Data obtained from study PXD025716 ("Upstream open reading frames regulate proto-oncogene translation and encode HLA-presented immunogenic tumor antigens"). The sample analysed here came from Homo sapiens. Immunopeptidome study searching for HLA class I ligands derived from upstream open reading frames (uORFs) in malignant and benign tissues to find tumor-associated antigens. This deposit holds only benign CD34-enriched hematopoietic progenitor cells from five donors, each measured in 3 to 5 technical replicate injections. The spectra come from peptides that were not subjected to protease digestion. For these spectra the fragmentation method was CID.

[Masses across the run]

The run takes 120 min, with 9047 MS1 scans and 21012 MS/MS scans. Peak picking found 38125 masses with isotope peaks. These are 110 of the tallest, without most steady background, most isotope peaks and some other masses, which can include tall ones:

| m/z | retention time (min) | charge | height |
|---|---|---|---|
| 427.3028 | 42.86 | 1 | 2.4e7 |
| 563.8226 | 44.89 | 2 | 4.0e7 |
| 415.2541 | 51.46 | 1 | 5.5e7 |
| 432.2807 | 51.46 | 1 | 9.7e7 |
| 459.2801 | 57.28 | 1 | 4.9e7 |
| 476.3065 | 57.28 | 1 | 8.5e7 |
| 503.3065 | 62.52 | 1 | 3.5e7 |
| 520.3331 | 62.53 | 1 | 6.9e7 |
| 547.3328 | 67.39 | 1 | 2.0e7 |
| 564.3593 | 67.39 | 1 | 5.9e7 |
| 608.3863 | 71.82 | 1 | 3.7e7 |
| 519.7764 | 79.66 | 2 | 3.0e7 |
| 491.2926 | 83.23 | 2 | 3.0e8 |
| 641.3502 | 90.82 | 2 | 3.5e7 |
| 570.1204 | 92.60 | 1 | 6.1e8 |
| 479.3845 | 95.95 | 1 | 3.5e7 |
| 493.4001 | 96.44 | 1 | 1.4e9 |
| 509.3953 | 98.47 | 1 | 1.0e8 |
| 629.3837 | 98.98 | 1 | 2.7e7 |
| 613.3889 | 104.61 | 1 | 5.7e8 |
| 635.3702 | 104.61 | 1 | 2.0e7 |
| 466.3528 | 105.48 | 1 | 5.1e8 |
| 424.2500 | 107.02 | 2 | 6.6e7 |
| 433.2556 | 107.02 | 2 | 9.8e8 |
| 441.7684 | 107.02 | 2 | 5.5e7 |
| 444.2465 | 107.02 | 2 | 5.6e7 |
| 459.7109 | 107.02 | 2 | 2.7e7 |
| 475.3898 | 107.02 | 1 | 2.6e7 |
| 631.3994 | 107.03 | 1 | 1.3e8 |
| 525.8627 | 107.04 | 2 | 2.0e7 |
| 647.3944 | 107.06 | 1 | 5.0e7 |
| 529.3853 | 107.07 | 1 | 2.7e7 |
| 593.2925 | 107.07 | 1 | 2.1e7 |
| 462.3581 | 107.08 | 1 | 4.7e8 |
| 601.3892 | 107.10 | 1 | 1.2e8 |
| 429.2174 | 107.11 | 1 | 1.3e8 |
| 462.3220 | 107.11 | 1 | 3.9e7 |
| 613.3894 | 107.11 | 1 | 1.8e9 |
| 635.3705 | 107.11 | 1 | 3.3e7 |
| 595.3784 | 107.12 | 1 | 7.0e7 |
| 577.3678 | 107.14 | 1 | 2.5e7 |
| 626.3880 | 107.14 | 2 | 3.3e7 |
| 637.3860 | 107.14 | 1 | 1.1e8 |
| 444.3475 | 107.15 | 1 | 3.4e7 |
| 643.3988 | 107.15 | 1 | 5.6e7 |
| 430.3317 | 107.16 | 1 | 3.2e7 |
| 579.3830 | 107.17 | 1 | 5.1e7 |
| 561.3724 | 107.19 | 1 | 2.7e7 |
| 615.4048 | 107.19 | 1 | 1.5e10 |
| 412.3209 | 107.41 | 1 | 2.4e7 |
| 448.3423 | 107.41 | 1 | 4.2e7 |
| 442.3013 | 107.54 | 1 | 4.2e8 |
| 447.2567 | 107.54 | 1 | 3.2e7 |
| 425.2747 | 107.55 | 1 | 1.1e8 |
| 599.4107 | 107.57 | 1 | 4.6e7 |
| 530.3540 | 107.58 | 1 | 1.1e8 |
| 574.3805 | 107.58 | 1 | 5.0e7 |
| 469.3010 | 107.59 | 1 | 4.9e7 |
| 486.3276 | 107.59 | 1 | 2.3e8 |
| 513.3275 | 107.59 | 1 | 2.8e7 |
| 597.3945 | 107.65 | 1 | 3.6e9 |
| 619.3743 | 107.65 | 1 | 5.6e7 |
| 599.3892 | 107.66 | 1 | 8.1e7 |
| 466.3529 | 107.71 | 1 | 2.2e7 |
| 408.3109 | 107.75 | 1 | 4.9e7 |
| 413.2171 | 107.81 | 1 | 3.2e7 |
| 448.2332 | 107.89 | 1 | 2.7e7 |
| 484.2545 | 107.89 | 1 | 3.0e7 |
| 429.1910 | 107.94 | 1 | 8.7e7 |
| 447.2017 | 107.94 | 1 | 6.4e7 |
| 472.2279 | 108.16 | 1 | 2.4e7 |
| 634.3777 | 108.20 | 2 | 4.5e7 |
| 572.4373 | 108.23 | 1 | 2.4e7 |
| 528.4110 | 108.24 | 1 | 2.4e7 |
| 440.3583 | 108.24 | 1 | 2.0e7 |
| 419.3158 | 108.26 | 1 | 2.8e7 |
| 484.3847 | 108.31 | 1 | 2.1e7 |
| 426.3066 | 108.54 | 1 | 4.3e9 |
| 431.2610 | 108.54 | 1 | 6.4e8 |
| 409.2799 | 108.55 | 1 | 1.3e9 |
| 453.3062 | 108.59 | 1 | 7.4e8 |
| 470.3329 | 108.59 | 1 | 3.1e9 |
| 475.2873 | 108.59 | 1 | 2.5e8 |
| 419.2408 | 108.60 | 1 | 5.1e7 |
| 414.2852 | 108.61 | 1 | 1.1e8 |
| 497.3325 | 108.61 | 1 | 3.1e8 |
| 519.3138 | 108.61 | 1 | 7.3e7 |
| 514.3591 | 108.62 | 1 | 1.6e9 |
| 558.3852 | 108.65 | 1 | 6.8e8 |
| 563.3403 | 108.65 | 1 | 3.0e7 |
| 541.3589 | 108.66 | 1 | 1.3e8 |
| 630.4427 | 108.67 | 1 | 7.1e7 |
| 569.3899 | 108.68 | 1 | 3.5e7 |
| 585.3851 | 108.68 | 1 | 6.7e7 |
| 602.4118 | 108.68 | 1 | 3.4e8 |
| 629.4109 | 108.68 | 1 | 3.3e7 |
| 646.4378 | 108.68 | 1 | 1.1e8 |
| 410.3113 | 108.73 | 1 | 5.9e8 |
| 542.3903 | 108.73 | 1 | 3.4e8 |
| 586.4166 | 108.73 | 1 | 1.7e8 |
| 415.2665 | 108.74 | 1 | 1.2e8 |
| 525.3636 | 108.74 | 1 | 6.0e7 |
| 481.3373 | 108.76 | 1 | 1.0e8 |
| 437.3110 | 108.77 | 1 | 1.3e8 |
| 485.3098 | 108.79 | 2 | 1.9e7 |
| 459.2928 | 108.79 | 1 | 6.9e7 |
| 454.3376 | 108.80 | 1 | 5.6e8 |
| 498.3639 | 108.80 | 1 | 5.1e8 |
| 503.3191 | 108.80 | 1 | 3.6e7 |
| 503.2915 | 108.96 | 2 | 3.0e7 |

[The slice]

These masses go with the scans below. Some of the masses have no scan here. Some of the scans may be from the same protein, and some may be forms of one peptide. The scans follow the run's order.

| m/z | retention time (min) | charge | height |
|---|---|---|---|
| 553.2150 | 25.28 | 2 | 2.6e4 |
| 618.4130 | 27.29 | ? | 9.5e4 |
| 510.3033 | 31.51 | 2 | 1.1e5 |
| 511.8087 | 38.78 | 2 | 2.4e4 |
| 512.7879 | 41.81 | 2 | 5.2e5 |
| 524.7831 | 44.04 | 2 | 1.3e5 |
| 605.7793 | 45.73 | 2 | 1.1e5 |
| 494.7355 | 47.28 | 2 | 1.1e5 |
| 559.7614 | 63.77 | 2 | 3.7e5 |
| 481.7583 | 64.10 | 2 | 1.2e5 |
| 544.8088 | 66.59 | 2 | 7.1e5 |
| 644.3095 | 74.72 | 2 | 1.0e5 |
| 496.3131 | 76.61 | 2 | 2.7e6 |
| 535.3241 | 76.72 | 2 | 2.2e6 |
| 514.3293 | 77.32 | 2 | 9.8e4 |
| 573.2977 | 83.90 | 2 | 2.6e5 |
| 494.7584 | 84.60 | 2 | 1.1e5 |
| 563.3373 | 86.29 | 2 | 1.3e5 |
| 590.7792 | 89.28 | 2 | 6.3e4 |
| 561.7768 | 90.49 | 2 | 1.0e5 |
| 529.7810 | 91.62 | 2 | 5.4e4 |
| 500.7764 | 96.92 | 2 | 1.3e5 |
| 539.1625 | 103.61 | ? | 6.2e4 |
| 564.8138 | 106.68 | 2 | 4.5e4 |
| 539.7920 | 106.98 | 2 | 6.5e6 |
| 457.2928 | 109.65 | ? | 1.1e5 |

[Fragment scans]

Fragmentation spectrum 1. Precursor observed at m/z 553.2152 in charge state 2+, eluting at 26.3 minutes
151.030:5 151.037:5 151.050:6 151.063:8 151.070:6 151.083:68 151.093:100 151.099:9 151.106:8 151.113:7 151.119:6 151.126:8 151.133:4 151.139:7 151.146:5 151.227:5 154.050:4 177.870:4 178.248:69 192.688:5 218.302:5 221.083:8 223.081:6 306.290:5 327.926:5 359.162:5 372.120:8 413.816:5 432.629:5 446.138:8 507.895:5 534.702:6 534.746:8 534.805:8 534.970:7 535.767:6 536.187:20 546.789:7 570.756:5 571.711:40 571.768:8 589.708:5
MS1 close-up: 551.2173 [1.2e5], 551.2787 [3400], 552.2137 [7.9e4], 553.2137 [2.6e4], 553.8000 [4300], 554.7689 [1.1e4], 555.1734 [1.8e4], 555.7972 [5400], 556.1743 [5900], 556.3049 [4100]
Peak annotations: none
Suggested sequence: no confident match

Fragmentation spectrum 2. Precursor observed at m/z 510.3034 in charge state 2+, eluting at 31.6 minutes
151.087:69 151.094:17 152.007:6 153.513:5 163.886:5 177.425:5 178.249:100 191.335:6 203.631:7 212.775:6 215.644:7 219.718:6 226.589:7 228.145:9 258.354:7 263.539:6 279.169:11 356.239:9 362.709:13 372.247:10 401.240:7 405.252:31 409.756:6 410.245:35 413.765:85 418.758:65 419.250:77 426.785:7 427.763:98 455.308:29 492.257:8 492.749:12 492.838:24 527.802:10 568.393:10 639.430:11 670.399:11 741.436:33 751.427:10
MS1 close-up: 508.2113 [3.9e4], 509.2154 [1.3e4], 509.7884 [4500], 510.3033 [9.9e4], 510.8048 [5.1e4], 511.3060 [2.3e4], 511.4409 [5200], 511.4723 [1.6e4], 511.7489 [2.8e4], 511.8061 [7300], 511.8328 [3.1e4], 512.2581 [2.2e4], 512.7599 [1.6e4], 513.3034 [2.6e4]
Peak annotations:
- b_8^2, 427.763
- b_8-NH3^2, 419.250
- b_8-H2O^2, 418.758
- b_7, 741.436
- b_4, 455.308
- b_7-NH3^2, 362.709
- b_6, 670.399
- y_2, 279.169
- b_3, 356.239
- b_2, 228.145
Suggested sequence: RAKVSQALF (0.99)
From: DNA-binding protein SATB1 (SATB1, Q01826) (or a close relative)

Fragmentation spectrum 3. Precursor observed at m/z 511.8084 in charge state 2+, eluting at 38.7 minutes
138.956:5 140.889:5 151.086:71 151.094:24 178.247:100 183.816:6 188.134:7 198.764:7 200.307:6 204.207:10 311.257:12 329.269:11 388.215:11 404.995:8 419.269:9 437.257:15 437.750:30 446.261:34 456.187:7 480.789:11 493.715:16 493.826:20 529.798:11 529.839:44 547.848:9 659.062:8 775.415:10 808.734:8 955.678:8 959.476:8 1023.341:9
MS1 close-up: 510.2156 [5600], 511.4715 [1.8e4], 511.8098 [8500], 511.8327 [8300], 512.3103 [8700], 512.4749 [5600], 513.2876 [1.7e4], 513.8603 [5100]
Peak annotations: none
Suggested sequence: unidentified

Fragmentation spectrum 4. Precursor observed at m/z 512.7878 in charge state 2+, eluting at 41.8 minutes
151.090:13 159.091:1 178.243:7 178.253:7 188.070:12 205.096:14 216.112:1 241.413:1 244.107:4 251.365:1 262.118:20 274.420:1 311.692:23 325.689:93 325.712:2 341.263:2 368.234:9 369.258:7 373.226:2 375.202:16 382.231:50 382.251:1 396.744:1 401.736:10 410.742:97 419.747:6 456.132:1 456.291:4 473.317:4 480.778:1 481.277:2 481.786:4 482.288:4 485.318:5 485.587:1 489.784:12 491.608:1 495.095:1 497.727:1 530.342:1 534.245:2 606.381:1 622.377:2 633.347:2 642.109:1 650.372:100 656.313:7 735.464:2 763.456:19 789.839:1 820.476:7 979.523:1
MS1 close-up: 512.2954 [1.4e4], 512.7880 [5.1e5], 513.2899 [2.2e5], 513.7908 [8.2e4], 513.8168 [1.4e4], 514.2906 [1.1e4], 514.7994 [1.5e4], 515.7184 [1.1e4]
Peak annotations:
- b_6, 650.372
- b_8^2, 410.742
- b_6^2, 325.689
- b_7^2, 382.231
- y_2, 262.118
- b_7, 763.456
- y_3, 375.202
- y_1, 205.096
- b_8-H2O^2, 401.736
- b_8, 820.476
- b_3, 369.258
- y_6, 656.313
- b_4, 456.291
- y_2-H2O, 244.107
- a_6, 622.377
- a_3, 341.263
- b_7-H2O^2, 373.226
- a_7, 735.464
- b_6-NH3, 633.347
- imm. W, 159.091
Suggested sequence: RVISGHLGW (0.99)
From: Pleiotropic regulator 1 (PLRG1, O43660)

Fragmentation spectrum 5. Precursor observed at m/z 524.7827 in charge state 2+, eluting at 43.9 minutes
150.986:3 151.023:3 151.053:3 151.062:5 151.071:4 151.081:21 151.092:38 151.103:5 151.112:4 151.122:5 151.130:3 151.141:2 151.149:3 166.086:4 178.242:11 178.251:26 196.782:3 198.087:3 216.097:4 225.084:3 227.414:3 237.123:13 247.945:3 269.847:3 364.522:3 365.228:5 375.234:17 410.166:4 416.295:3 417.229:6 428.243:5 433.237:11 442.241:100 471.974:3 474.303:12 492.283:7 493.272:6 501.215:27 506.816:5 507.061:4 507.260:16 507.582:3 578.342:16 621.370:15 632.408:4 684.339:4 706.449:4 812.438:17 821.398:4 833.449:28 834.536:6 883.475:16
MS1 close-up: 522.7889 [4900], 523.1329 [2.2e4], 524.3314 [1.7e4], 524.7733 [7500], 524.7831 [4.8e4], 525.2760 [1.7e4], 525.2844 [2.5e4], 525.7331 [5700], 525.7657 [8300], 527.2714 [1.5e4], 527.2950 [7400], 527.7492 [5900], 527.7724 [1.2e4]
Peak annotations:
- b_8^2, 442.241
- b_7, 812.438
- b_5, 578.342
- b_8, 883.475
- y_2, 237.123
- b_8-H2O^2, 433.237
- b_3, 365.228
- y_7, 821.398
- y_1, 166.086
- y_6, 684.339
Suggested sequence: KVHNVSFAF (0.99)
From: Beta-parvin (PARVB, Q9HBI1)

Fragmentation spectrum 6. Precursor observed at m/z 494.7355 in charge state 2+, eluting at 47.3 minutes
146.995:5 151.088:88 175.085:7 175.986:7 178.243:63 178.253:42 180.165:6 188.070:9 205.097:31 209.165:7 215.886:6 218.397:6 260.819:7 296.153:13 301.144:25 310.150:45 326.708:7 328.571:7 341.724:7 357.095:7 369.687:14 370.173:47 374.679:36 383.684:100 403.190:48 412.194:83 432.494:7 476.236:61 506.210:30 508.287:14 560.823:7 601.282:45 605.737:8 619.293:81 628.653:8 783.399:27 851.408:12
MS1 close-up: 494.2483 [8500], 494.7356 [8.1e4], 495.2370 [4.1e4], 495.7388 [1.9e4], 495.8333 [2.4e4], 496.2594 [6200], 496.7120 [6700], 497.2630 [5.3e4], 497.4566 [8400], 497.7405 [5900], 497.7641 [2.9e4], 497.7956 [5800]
Peak annotations:
- b_7^2, 383.684
- b_8^2, 412.194
- b_6, 619.293
- b_8-H2O^2, 403.190
- y_3, 370.173
- b_6-H2O, 601.282
- b_6^2, 310.150
- b_7-H2O^2, 374.679
- y_2-H2O, 205.097
- b_5, 506.210
- b_6-H2O^2, 301.144
- y_8, 851.408
Suggested sequence: HSGSHLFGF (0.95)
From: Endothelial transcription factor GATA-2 (GATA2, P23769)

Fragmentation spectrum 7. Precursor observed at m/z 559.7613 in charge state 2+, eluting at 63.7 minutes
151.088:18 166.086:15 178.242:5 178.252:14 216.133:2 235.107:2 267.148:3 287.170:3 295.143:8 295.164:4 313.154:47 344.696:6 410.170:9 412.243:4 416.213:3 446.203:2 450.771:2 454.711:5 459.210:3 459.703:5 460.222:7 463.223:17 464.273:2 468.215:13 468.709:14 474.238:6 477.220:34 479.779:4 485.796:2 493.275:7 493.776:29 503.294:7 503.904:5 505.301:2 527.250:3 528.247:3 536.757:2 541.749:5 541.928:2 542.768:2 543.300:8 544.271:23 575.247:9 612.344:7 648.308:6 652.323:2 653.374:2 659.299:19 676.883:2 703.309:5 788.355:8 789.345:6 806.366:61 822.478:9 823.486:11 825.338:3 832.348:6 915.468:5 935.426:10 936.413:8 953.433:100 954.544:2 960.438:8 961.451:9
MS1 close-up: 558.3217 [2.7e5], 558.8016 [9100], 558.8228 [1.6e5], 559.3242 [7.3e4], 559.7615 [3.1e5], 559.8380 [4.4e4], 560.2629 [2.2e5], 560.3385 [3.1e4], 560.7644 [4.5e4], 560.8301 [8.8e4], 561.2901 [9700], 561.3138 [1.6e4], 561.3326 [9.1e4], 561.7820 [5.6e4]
Peak annotations:
- b_8, 953.433
- b_7, 806.366
- y_2, 313.154
- b_8^2, 477.220
- b_5, 544.271
- b_6, 659.299
- y_1, 166.086
- b_8-NH3^2, 468.709
- b_8-H2O^2, 468.215
- b_8-H2O, 935.426
- DFF internal, 410.170
- y_4, 575.247
- b_8-NH3, 936.413
- y_7, 960.438
- b_7-H2O, 788.355
- y_2-H2O, 295.143
- y_3, 460.222
- y_6, 832.348
- b_7-NH3, 789.345
- y_5, 703.309
- b_4, 416.213
- b_3, 287.170
- SK internal, 216.133
Suggested sequence: ASKEQDFFF (0.99)
From: Putative RNA-binding protein Luc7-like 2 (LUC7L2, Q9Y383)

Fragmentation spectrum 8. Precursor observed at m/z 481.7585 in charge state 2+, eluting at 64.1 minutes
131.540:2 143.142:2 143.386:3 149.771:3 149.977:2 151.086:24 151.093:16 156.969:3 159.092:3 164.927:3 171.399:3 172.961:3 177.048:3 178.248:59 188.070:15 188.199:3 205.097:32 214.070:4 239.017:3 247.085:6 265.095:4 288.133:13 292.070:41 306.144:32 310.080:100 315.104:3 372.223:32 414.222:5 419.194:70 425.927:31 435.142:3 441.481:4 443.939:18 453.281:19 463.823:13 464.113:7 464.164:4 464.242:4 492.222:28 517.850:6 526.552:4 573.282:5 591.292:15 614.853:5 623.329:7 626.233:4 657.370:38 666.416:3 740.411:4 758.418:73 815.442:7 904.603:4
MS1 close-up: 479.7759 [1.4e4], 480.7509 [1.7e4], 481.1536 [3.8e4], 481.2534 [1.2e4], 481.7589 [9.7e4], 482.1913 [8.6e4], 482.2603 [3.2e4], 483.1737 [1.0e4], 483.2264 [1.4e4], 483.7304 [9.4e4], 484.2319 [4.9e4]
Peak annotations:
- b_7, 758.418
- b_6, 657.370
- y_2, 306.144
- b_4, 372.223
- y_1, 205.097
- y_3, 492.222
- b_5-H2O, 453.281
- y_4, 591.292
- y_2-H2O, 288.133
- y_4-H2O, 573.282
- b_7-H2O, 740.411
- imm. W, 159.092
Suggested sequence: KSGVVWTW (0.99)
From: E3 ubiquitin-protein ligase HERC2 (HERC2, O95714)

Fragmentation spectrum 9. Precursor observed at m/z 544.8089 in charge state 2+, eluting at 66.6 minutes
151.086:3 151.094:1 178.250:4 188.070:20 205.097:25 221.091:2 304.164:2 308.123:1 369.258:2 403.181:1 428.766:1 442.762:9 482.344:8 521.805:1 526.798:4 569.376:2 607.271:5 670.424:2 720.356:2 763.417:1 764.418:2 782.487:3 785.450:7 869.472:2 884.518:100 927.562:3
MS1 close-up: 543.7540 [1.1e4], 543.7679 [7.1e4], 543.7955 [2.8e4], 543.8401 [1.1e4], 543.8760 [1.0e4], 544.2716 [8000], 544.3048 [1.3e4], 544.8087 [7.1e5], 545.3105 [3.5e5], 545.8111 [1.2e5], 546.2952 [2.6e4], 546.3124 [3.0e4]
Peak annotations:
- b_8, 884.518
- y_1, 205.097
- b_8^2, 442.762
- b_4, 482.344
- b_7, 785.450
- y_5, 607.271
- y_2, 304.164
- y_6, 720.356
- b_5, 569.376
- b_3, 369.258
- b_6, 670.424
- STDV internal, 403.181
Suggested sequence: RVLISTDVW (0.99)
From: Eukaryotic initiation factor 4A-III (EIF4A3, P38919)

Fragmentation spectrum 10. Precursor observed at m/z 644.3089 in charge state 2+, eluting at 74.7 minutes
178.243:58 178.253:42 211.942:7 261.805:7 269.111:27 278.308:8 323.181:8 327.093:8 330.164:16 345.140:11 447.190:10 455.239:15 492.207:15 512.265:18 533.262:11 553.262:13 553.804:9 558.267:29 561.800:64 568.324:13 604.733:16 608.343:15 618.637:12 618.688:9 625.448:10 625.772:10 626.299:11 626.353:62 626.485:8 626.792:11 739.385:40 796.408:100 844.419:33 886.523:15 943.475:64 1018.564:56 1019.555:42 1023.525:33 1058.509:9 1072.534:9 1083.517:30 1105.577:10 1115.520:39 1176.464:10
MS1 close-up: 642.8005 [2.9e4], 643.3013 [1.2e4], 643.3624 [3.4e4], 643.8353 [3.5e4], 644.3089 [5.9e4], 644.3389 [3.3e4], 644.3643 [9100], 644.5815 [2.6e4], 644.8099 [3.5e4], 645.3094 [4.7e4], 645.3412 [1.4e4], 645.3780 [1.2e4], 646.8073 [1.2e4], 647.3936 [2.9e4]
Peak annotations:
- y_7, 796.408
- y_8, 943.475
- y_6, 739.385
- y_10, 1115.520
- b_11, 1083.517
- y_10^2, 558.267
- b_5, 492.207
- y_3, 455.239
- y_4, 568.324
- b_11-H2O^2, 533.262
- b_4, 345.140
- y_9, 1058.509
Suggested sequence: ATGDFGGNLHIW (0.99)
From: Dynein axonemal assembly factor 10 (DNAAF10, Q96MX6)

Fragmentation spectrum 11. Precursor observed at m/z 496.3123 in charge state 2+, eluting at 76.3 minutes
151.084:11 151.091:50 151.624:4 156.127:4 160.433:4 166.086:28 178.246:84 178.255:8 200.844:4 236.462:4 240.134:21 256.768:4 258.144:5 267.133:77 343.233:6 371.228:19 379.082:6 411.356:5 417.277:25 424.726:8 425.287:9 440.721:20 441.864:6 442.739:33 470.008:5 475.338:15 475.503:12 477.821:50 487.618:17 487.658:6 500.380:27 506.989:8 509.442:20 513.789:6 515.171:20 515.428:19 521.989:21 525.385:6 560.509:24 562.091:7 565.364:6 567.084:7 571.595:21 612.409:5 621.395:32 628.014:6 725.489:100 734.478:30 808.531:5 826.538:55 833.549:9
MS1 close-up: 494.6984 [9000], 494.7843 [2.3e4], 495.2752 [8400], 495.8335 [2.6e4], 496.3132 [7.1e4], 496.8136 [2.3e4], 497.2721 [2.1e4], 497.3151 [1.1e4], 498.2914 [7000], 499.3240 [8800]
Peak annotations:
- b_7, 725.489
- y_2, 267.133
- b_8, 826.538
- y_5, 621.395
- y_6, 734.478
- y_1, 166.086
- y_7^2, 417.277
- b_3-H2O, 240.134
- b_4, 371.228
- y_7, 833.549
- a_4, 343.233
- b_6, 612.409
- b_8-H2O, 808.531
- b_3, 258.144
Suggested sequence: GTVLKIITF (0.99)
From: Polypyrimidine tract-binding protein 1 (PTBP1, P26599) (or a close relative)

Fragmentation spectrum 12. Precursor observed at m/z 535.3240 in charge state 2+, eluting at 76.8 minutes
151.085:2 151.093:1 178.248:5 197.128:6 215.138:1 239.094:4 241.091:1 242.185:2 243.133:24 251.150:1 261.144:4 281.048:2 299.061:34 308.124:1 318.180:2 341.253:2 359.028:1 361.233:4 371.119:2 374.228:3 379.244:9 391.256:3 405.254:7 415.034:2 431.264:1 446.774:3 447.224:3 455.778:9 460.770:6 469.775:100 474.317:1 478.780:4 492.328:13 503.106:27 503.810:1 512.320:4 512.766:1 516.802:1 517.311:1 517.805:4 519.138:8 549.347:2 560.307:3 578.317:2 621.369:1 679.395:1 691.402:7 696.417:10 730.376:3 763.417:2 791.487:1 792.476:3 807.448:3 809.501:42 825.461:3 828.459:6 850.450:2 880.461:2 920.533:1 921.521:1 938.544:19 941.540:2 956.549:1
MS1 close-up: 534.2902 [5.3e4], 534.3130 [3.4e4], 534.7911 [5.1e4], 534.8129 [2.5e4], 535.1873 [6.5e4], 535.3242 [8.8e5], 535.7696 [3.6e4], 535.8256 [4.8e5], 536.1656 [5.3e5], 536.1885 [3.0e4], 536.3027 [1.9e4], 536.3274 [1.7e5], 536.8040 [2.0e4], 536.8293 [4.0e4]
Peak annotations:
- b_8^2, 469.775
- b_7, 809.501
- y_2-H2O, 243.133
- b_8, 938.544
- b_4, 492.328
- b_6, 696.417
- b_3, 379.244
- y_6, 691.402
- b_7^2, 405.254
- y_7, 828.459
- b_8-H2O^2, 460.770
- y_2, 261.144
- b_3-H2O, 361.233
- y_3, 374.228
- y_5-H2O, 560.307
- GFIE internal, 447.224
- b_7-NH3, 792.476
- b_5, 549.347
- LGF internal, 318.180
- b_2, 242.185
- y_8, 941.540
- y_5, 578.317
- b_8-NH3, 921.521
- LGFI internal, 431.264
- b_6-NH3, 679.395
- b_4-H2O, 474.317
- LH internal, 251.150
- b_8-H2O, 920.533
- b_7-H2O, 791.487
Suggested sequence: KLHLGFIEI (0.99)
From: Putative RNA-binding protein Luc7-like 2 (LUC7L2, Q9Y383)

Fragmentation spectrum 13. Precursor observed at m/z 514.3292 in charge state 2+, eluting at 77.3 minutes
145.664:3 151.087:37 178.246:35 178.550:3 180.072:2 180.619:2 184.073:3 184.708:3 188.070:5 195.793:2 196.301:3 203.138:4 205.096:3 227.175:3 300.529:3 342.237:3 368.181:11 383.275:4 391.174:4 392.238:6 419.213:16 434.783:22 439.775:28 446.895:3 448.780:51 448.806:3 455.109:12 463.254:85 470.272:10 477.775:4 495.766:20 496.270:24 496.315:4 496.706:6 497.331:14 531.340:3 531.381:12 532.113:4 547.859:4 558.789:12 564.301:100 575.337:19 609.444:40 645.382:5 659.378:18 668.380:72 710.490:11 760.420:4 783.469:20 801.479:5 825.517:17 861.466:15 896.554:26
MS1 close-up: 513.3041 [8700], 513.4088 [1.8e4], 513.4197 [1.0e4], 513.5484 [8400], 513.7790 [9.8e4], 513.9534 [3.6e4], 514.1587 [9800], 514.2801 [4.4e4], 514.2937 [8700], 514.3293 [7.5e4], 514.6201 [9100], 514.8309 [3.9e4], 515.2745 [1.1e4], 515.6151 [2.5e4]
Peak annotations:
- b_8^2, 448.780
- b_5, 609.444
- b_8-H2O^2, 439.775
- b_8, 896.554
- y_7-H2O, 783.469
- b_7, 825.517
- y_4, 419.213
- b_6, 710.490
- y_7-H2O^2, 392.238
- y_7, 801.479
- y_6, 645.382
- y_2, 203.138
- b_3, 383.275
- b_2, 227.175
Suggested sequence: LLRILTDAL (0.99)
From: Uroporphyrinogen decarboxylase (UROD, P06132)
Apparently also in the isolation window: VTYVPVTTF, 2+, precursor 513.78. Ions: y_3 368.181, b_4 463.254, y_5 564.301, b_6 659.378, b_7 760.420, b_8 861.466

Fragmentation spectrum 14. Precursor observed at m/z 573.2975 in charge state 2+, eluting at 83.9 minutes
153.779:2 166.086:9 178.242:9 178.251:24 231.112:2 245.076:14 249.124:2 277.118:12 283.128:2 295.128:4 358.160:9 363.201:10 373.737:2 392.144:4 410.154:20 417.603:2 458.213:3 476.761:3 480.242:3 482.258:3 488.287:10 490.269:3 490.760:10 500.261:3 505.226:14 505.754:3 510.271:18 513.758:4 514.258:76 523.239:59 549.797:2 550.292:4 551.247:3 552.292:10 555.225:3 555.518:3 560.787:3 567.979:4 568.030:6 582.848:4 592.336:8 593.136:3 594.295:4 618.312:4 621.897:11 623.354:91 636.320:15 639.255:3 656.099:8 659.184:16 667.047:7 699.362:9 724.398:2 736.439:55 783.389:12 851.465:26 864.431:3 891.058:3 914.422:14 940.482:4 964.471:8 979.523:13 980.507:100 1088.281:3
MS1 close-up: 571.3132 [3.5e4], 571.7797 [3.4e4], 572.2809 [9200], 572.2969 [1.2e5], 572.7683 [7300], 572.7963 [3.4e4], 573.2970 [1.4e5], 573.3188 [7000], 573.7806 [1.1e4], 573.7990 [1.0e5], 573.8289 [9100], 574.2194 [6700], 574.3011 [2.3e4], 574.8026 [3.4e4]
Peak annotations:
- b_8, 980.507
- b_5, 623.354
- y_4, 523.239
- b_6, 736.439
- b_7, 851.465
- y_3, 410.154
- b_4, 510.271
- y_5, 636.320
- DE internal, 245.076
- y_4-H2O, 505.226
- y_2-H2O, 277.118
- y_6, 783.389
- b_3, 363.201
- b_8^2, 490.760
- y_1, 166.086
- LDE internal, 358.160
- y_2, 295.128
- y_3-H2O, 392.144
- y_5-H2O, 618.312
Suggested sequence: KAYFILDEF (0.99)
From: AP-1 complex subunit sigma-1A (AP1S1, P61966) (or a close relative)

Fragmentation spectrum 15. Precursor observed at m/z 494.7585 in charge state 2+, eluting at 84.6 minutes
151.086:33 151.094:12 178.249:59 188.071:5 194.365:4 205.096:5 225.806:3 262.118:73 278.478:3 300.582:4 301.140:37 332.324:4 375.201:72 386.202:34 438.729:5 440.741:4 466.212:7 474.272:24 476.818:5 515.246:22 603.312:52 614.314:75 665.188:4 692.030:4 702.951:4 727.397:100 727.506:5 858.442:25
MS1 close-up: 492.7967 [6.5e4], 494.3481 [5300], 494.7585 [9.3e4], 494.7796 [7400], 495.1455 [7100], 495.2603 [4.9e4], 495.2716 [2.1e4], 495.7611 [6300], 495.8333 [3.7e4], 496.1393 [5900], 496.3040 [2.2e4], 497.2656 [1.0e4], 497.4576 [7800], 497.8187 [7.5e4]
Peak annotations:
- b_7, 727.397
- b_6, 614.314
- y_2, 262.118
- y_3, 375.201
- y_5, 603.312
- b_4, 386.202
- y_4, 474.272
- b_5, 515.246
- y_1, 205.096
Suggested sequence: GSLQEVIGW (0.99)
From: E3 ubiquitin-protein ligase HERC2 (HERC2, O95714)

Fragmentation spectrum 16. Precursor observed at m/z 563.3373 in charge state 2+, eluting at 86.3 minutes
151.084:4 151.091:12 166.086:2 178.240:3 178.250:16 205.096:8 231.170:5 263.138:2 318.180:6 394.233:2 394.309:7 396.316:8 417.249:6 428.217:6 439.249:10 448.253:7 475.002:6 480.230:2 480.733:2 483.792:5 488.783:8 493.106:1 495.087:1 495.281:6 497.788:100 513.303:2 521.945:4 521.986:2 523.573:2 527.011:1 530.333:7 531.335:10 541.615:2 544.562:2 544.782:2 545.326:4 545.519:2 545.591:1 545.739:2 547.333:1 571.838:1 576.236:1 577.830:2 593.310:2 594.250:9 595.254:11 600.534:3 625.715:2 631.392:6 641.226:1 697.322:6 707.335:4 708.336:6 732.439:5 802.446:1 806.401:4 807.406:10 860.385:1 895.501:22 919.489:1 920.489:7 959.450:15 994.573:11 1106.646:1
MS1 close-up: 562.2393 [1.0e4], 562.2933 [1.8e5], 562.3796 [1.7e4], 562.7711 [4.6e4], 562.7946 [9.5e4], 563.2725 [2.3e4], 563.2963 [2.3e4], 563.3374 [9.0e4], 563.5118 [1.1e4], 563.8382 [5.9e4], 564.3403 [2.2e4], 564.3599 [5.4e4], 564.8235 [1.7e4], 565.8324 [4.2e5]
Peak annotations:
- b_8^2, 497.788
- b_7, 895.501
- b_8, 994.573
- b_7-H2O^2, 439.249
- b_8-H2O^2, 488.783
- b_7^2, 448.253
- b_5, 631.392
- y_4, 495.281
- b_6, 732.439
- y_2, 231.170
- YV internal, 263.138
- y_3, 394.233
Suggested sequence: RTFLLTYVL (0.99)
From: Exportin-4 (XPO4, Q9C0E2)
Apparently also in the isolation window: GTYSGQIVLW, 2+, precursor 562.29. Ions: y_1 205.096, y_2 318.180, y_3 417.249, y_4 530.333, b_6 594.250, b_7 707.335, y_7 802.446, b_8 806.401, b_9 919.489

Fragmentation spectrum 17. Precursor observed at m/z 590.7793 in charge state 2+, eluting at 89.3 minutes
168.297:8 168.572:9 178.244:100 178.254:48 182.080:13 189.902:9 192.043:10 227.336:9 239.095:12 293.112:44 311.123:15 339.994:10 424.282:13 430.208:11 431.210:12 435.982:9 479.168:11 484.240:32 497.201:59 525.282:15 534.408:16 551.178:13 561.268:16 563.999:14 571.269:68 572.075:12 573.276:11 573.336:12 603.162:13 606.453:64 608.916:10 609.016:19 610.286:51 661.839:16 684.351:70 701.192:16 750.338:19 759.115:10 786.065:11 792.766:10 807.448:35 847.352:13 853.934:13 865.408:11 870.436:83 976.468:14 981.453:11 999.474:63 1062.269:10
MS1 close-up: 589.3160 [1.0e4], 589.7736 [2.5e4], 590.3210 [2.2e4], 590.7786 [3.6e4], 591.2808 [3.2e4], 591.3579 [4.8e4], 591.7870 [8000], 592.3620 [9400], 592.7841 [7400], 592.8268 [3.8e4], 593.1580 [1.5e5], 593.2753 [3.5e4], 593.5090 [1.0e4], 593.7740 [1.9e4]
Peak annotations:
- b_8, 870.436
- b_7, 684.351
- b_6, 571.269
- b_9, 999.474
- y_3, 497.201
- y_4, 610.286
- y_2-H2O, 293.112
- b_5, 484.240
- y_6-H2O, 750.338
- y_2, 311.123
- y_1, 182.080
- b_9-H2O, 981.453
- y_7, 865.408
Suggested sequence: TVDPASLWEY (0.99)
From: Fascin (FSCN1, Q16658)

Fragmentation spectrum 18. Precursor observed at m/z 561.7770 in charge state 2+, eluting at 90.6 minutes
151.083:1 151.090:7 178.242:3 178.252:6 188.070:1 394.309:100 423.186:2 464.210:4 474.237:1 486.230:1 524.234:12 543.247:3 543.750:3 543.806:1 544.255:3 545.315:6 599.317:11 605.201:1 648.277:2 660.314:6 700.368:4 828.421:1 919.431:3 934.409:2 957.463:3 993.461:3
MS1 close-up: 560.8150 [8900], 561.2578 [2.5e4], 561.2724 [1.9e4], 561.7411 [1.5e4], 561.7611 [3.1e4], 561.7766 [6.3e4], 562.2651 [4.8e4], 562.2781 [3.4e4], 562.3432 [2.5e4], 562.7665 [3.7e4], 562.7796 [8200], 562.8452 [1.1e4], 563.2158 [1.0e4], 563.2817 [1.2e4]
Peak annotations:
- y_5, 524.234
- b_5, 599.317
- b_6, 700.368
- b_9, 957.463
- y_4, 423.186
- b_8, 828.421
- b_4, 486.230
Suggested sequence: AVWEITGAEF (0.99)
From: DNA ligase 3 (LIG3, P49916)
Apparently also in the isolation window: QTLMWSATW, 2+, precursor 562.26. Ions: y_4 464.210, b_4 474.237, b_5 660.314, b_8 919.431

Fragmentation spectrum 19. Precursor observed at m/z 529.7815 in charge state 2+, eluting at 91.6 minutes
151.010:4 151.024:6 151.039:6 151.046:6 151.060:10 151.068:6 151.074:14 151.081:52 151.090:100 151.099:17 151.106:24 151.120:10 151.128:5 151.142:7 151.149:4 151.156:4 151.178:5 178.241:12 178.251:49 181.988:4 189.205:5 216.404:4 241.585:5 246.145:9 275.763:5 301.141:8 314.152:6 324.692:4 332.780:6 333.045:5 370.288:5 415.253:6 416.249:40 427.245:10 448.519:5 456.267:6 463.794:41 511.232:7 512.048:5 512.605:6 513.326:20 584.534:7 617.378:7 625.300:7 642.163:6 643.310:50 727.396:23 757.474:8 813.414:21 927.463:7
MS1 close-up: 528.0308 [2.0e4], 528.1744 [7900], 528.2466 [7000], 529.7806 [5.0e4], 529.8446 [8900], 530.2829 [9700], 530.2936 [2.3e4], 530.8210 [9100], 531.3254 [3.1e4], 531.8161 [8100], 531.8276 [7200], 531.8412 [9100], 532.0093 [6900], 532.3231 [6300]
Peak annotations:
- b_6, 643.310
- y_4, 416.249
- y_7, 727.396
- b_8, 813.414
- y_2, 246.145
- b_6-H2O, 625.300
- b_9, 927.463
- b_3-H2O, 314.152
Suggested sequence: ISMPDVGLNL (0.90)
From: Neuroblast differentiation-associated protein AHNAK (AHNAK, Q09666)

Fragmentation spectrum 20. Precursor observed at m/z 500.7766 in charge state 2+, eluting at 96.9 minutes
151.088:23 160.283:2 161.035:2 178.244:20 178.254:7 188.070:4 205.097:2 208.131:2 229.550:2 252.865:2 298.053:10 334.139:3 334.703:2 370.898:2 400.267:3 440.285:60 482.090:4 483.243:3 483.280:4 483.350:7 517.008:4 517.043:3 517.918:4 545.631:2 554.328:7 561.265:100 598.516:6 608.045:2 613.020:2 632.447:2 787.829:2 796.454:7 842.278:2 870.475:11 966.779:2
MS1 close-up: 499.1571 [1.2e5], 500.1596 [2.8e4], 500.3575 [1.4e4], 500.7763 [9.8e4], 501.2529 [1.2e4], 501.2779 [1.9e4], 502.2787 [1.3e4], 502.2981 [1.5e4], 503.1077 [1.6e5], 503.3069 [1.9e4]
Peak annotations:
- y_4, 561.265
- b_5, 440.285
- b_8, 796.454
- b_6, 554.328
- y_2, 334.139
- y_1, 205.097
Suggested sequence: GVIGINIEW (0.95)
From: P2X purinoceptor 5 (P2RX5, Q93086)

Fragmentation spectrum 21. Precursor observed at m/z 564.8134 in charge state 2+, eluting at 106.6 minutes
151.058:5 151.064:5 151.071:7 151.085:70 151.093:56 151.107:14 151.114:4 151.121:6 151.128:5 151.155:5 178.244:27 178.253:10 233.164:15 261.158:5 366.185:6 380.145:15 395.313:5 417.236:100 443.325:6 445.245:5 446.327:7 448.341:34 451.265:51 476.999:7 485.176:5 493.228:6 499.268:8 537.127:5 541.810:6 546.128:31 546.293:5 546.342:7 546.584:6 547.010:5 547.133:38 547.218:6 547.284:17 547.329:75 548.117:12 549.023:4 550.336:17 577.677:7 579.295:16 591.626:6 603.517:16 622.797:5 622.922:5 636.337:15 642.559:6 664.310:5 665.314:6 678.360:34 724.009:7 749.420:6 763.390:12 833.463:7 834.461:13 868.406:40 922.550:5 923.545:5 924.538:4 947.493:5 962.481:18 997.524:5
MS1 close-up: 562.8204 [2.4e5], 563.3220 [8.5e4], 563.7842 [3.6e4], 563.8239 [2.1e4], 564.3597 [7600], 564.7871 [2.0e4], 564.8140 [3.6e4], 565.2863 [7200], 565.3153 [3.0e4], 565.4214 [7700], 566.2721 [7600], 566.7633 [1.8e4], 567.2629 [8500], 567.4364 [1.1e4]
Peak annotations:
- y_6^2, 417.236
- y_3, 451.265
- b_6, 678.360
- y_4, 550.336
- b_5, 579.295
- b_7, 834.461
- b_8^2, 499.268
- y_6, 833.463
- b_8, 997.524
Suggested sequence: [-17.0265]-QALPWVRYI (0.95)
From: AP-1 complex subunit mu-2 (AP1M2, Q9Y6Q5) (or a close relative)

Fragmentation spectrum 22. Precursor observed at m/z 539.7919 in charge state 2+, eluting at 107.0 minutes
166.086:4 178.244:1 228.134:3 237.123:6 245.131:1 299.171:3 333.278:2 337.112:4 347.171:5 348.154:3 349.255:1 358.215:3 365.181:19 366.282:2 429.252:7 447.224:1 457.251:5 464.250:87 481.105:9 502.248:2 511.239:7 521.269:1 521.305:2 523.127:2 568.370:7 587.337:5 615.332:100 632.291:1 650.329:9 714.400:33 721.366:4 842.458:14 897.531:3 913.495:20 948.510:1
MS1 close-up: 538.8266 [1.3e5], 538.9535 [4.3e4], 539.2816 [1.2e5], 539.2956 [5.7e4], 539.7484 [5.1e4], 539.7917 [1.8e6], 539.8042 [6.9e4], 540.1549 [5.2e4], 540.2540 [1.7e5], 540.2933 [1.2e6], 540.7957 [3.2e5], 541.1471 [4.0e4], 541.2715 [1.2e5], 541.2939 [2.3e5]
Peak annotations:
- b_5, 615.332
- y_4, 464.250
- b_6, 714.400
- b_8, 913.495
- y_3, 365.181
- b_7, 842.458
- y_5, 650.329
- b_4, 429.252
- y_2, 237.123
- y_3-H2O, 347.171
- a_5, 587.337
- y_1, 166.086
- y_6, 721.366
- VQ internal, 228.134
- VQA internal, 299.171
- b_3, 358.215
- y_3-NH3, 348.154
- y_4-NH3, 447.224
- b_2, 245.131
Suggested sequence: MLLAWVQAF (0.99)
From: Phosphoinositide-3-kinase-interacting protein 1 (PIK3IP1, Q96FE7)

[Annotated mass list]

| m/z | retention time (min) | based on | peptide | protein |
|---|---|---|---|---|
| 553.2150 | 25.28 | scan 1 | unknown | - |
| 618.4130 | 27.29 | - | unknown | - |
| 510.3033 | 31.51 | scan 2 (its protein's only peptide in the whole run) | RAKVSQALF | SATB1 (or a close relative) (rests on one peptide) |
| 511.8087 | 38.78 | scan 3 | unknown | - |
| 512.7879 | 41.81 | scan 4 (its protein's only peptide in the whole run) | RVISGHLGW | PLRG1 (rests on one peptide) |
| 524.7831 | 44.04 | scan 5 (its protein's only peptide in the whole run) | KVHNVSFAF | PARVB (rests on one peptide) |
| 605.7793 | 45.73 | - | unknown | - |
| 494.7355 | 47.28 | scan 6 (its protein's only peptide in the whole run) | HSGSHLFGF | GATA2 (rests on one peptide) |
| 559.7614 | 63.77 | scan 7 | ASKEQDFFF | LUC7L2 |
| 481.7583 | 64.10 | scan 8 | KSGVVWTW | HERC2 |
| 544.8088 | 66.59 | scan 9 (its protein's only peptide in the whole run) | RVLISTDVW | EIF4A3 (rests on one peptide) |
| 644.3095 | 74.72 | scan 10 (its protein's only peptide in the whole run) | ATGDFGGNLHIW | DNAAF10 (rests on one peptide) |
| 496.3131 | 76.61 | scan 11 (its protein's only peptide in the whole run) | GTVLKIITF | PTBP1 (or a close relative) (rests on one peptide) |
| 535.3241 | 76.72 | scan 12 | KLHLGFIEI | LUC7L2 |
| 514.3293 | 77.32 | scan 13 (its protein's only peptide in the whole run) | LLRILTDAL | UROD (rests on one peptide) |
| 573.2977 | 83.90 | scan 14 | KAYFILDEF | AP1S1 (or a close relative) |
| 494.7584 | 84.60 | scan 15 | GSLQEVIGW | HERC2 |
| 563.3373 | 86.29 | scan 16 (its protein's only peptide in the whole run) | RTFLLTYVL | XPO4 (rests on one peptide) |
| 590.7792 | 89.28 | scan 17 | TVDPASLWEY | FSCN1 |
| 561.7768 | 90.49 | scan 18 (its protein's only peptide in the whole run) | AVWEITGAEF | LIG3 (rests on one peptide) |
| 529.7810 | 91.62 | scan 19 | ISMPDVGLNL | AHNAK |
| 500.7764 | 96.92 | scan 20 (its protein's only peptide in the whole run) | GVIGINIEW | P2RX5 (rests on one peptide) |
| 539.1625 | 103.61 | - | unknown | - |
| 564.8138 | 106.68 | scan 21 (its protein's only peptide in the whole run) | [-17.0265]-QALPWVRYI | AP1M2 (or a close relative) (rests on one peptide) |
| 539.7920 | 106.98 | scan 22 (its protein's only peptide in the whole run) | MLLAWVQAF | PIK3IP1 (rests on one peptide) |
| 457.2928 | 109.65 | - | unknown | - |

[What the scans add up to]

- Scans 7 and 12: 2 peptides of Putative RNA-binding protein Luc7-like 2 (LUC7L2, Q9Y383). These scans cover residues 74-82 and 213-221 of its 392 residues.
- Scans 8 and 15: 2 peptides of E3 ubiquitin-protein ligase HERC2 (HERC2, O95714). These scans cover residues 420-428 and 3222-3229 of its 4834 residues.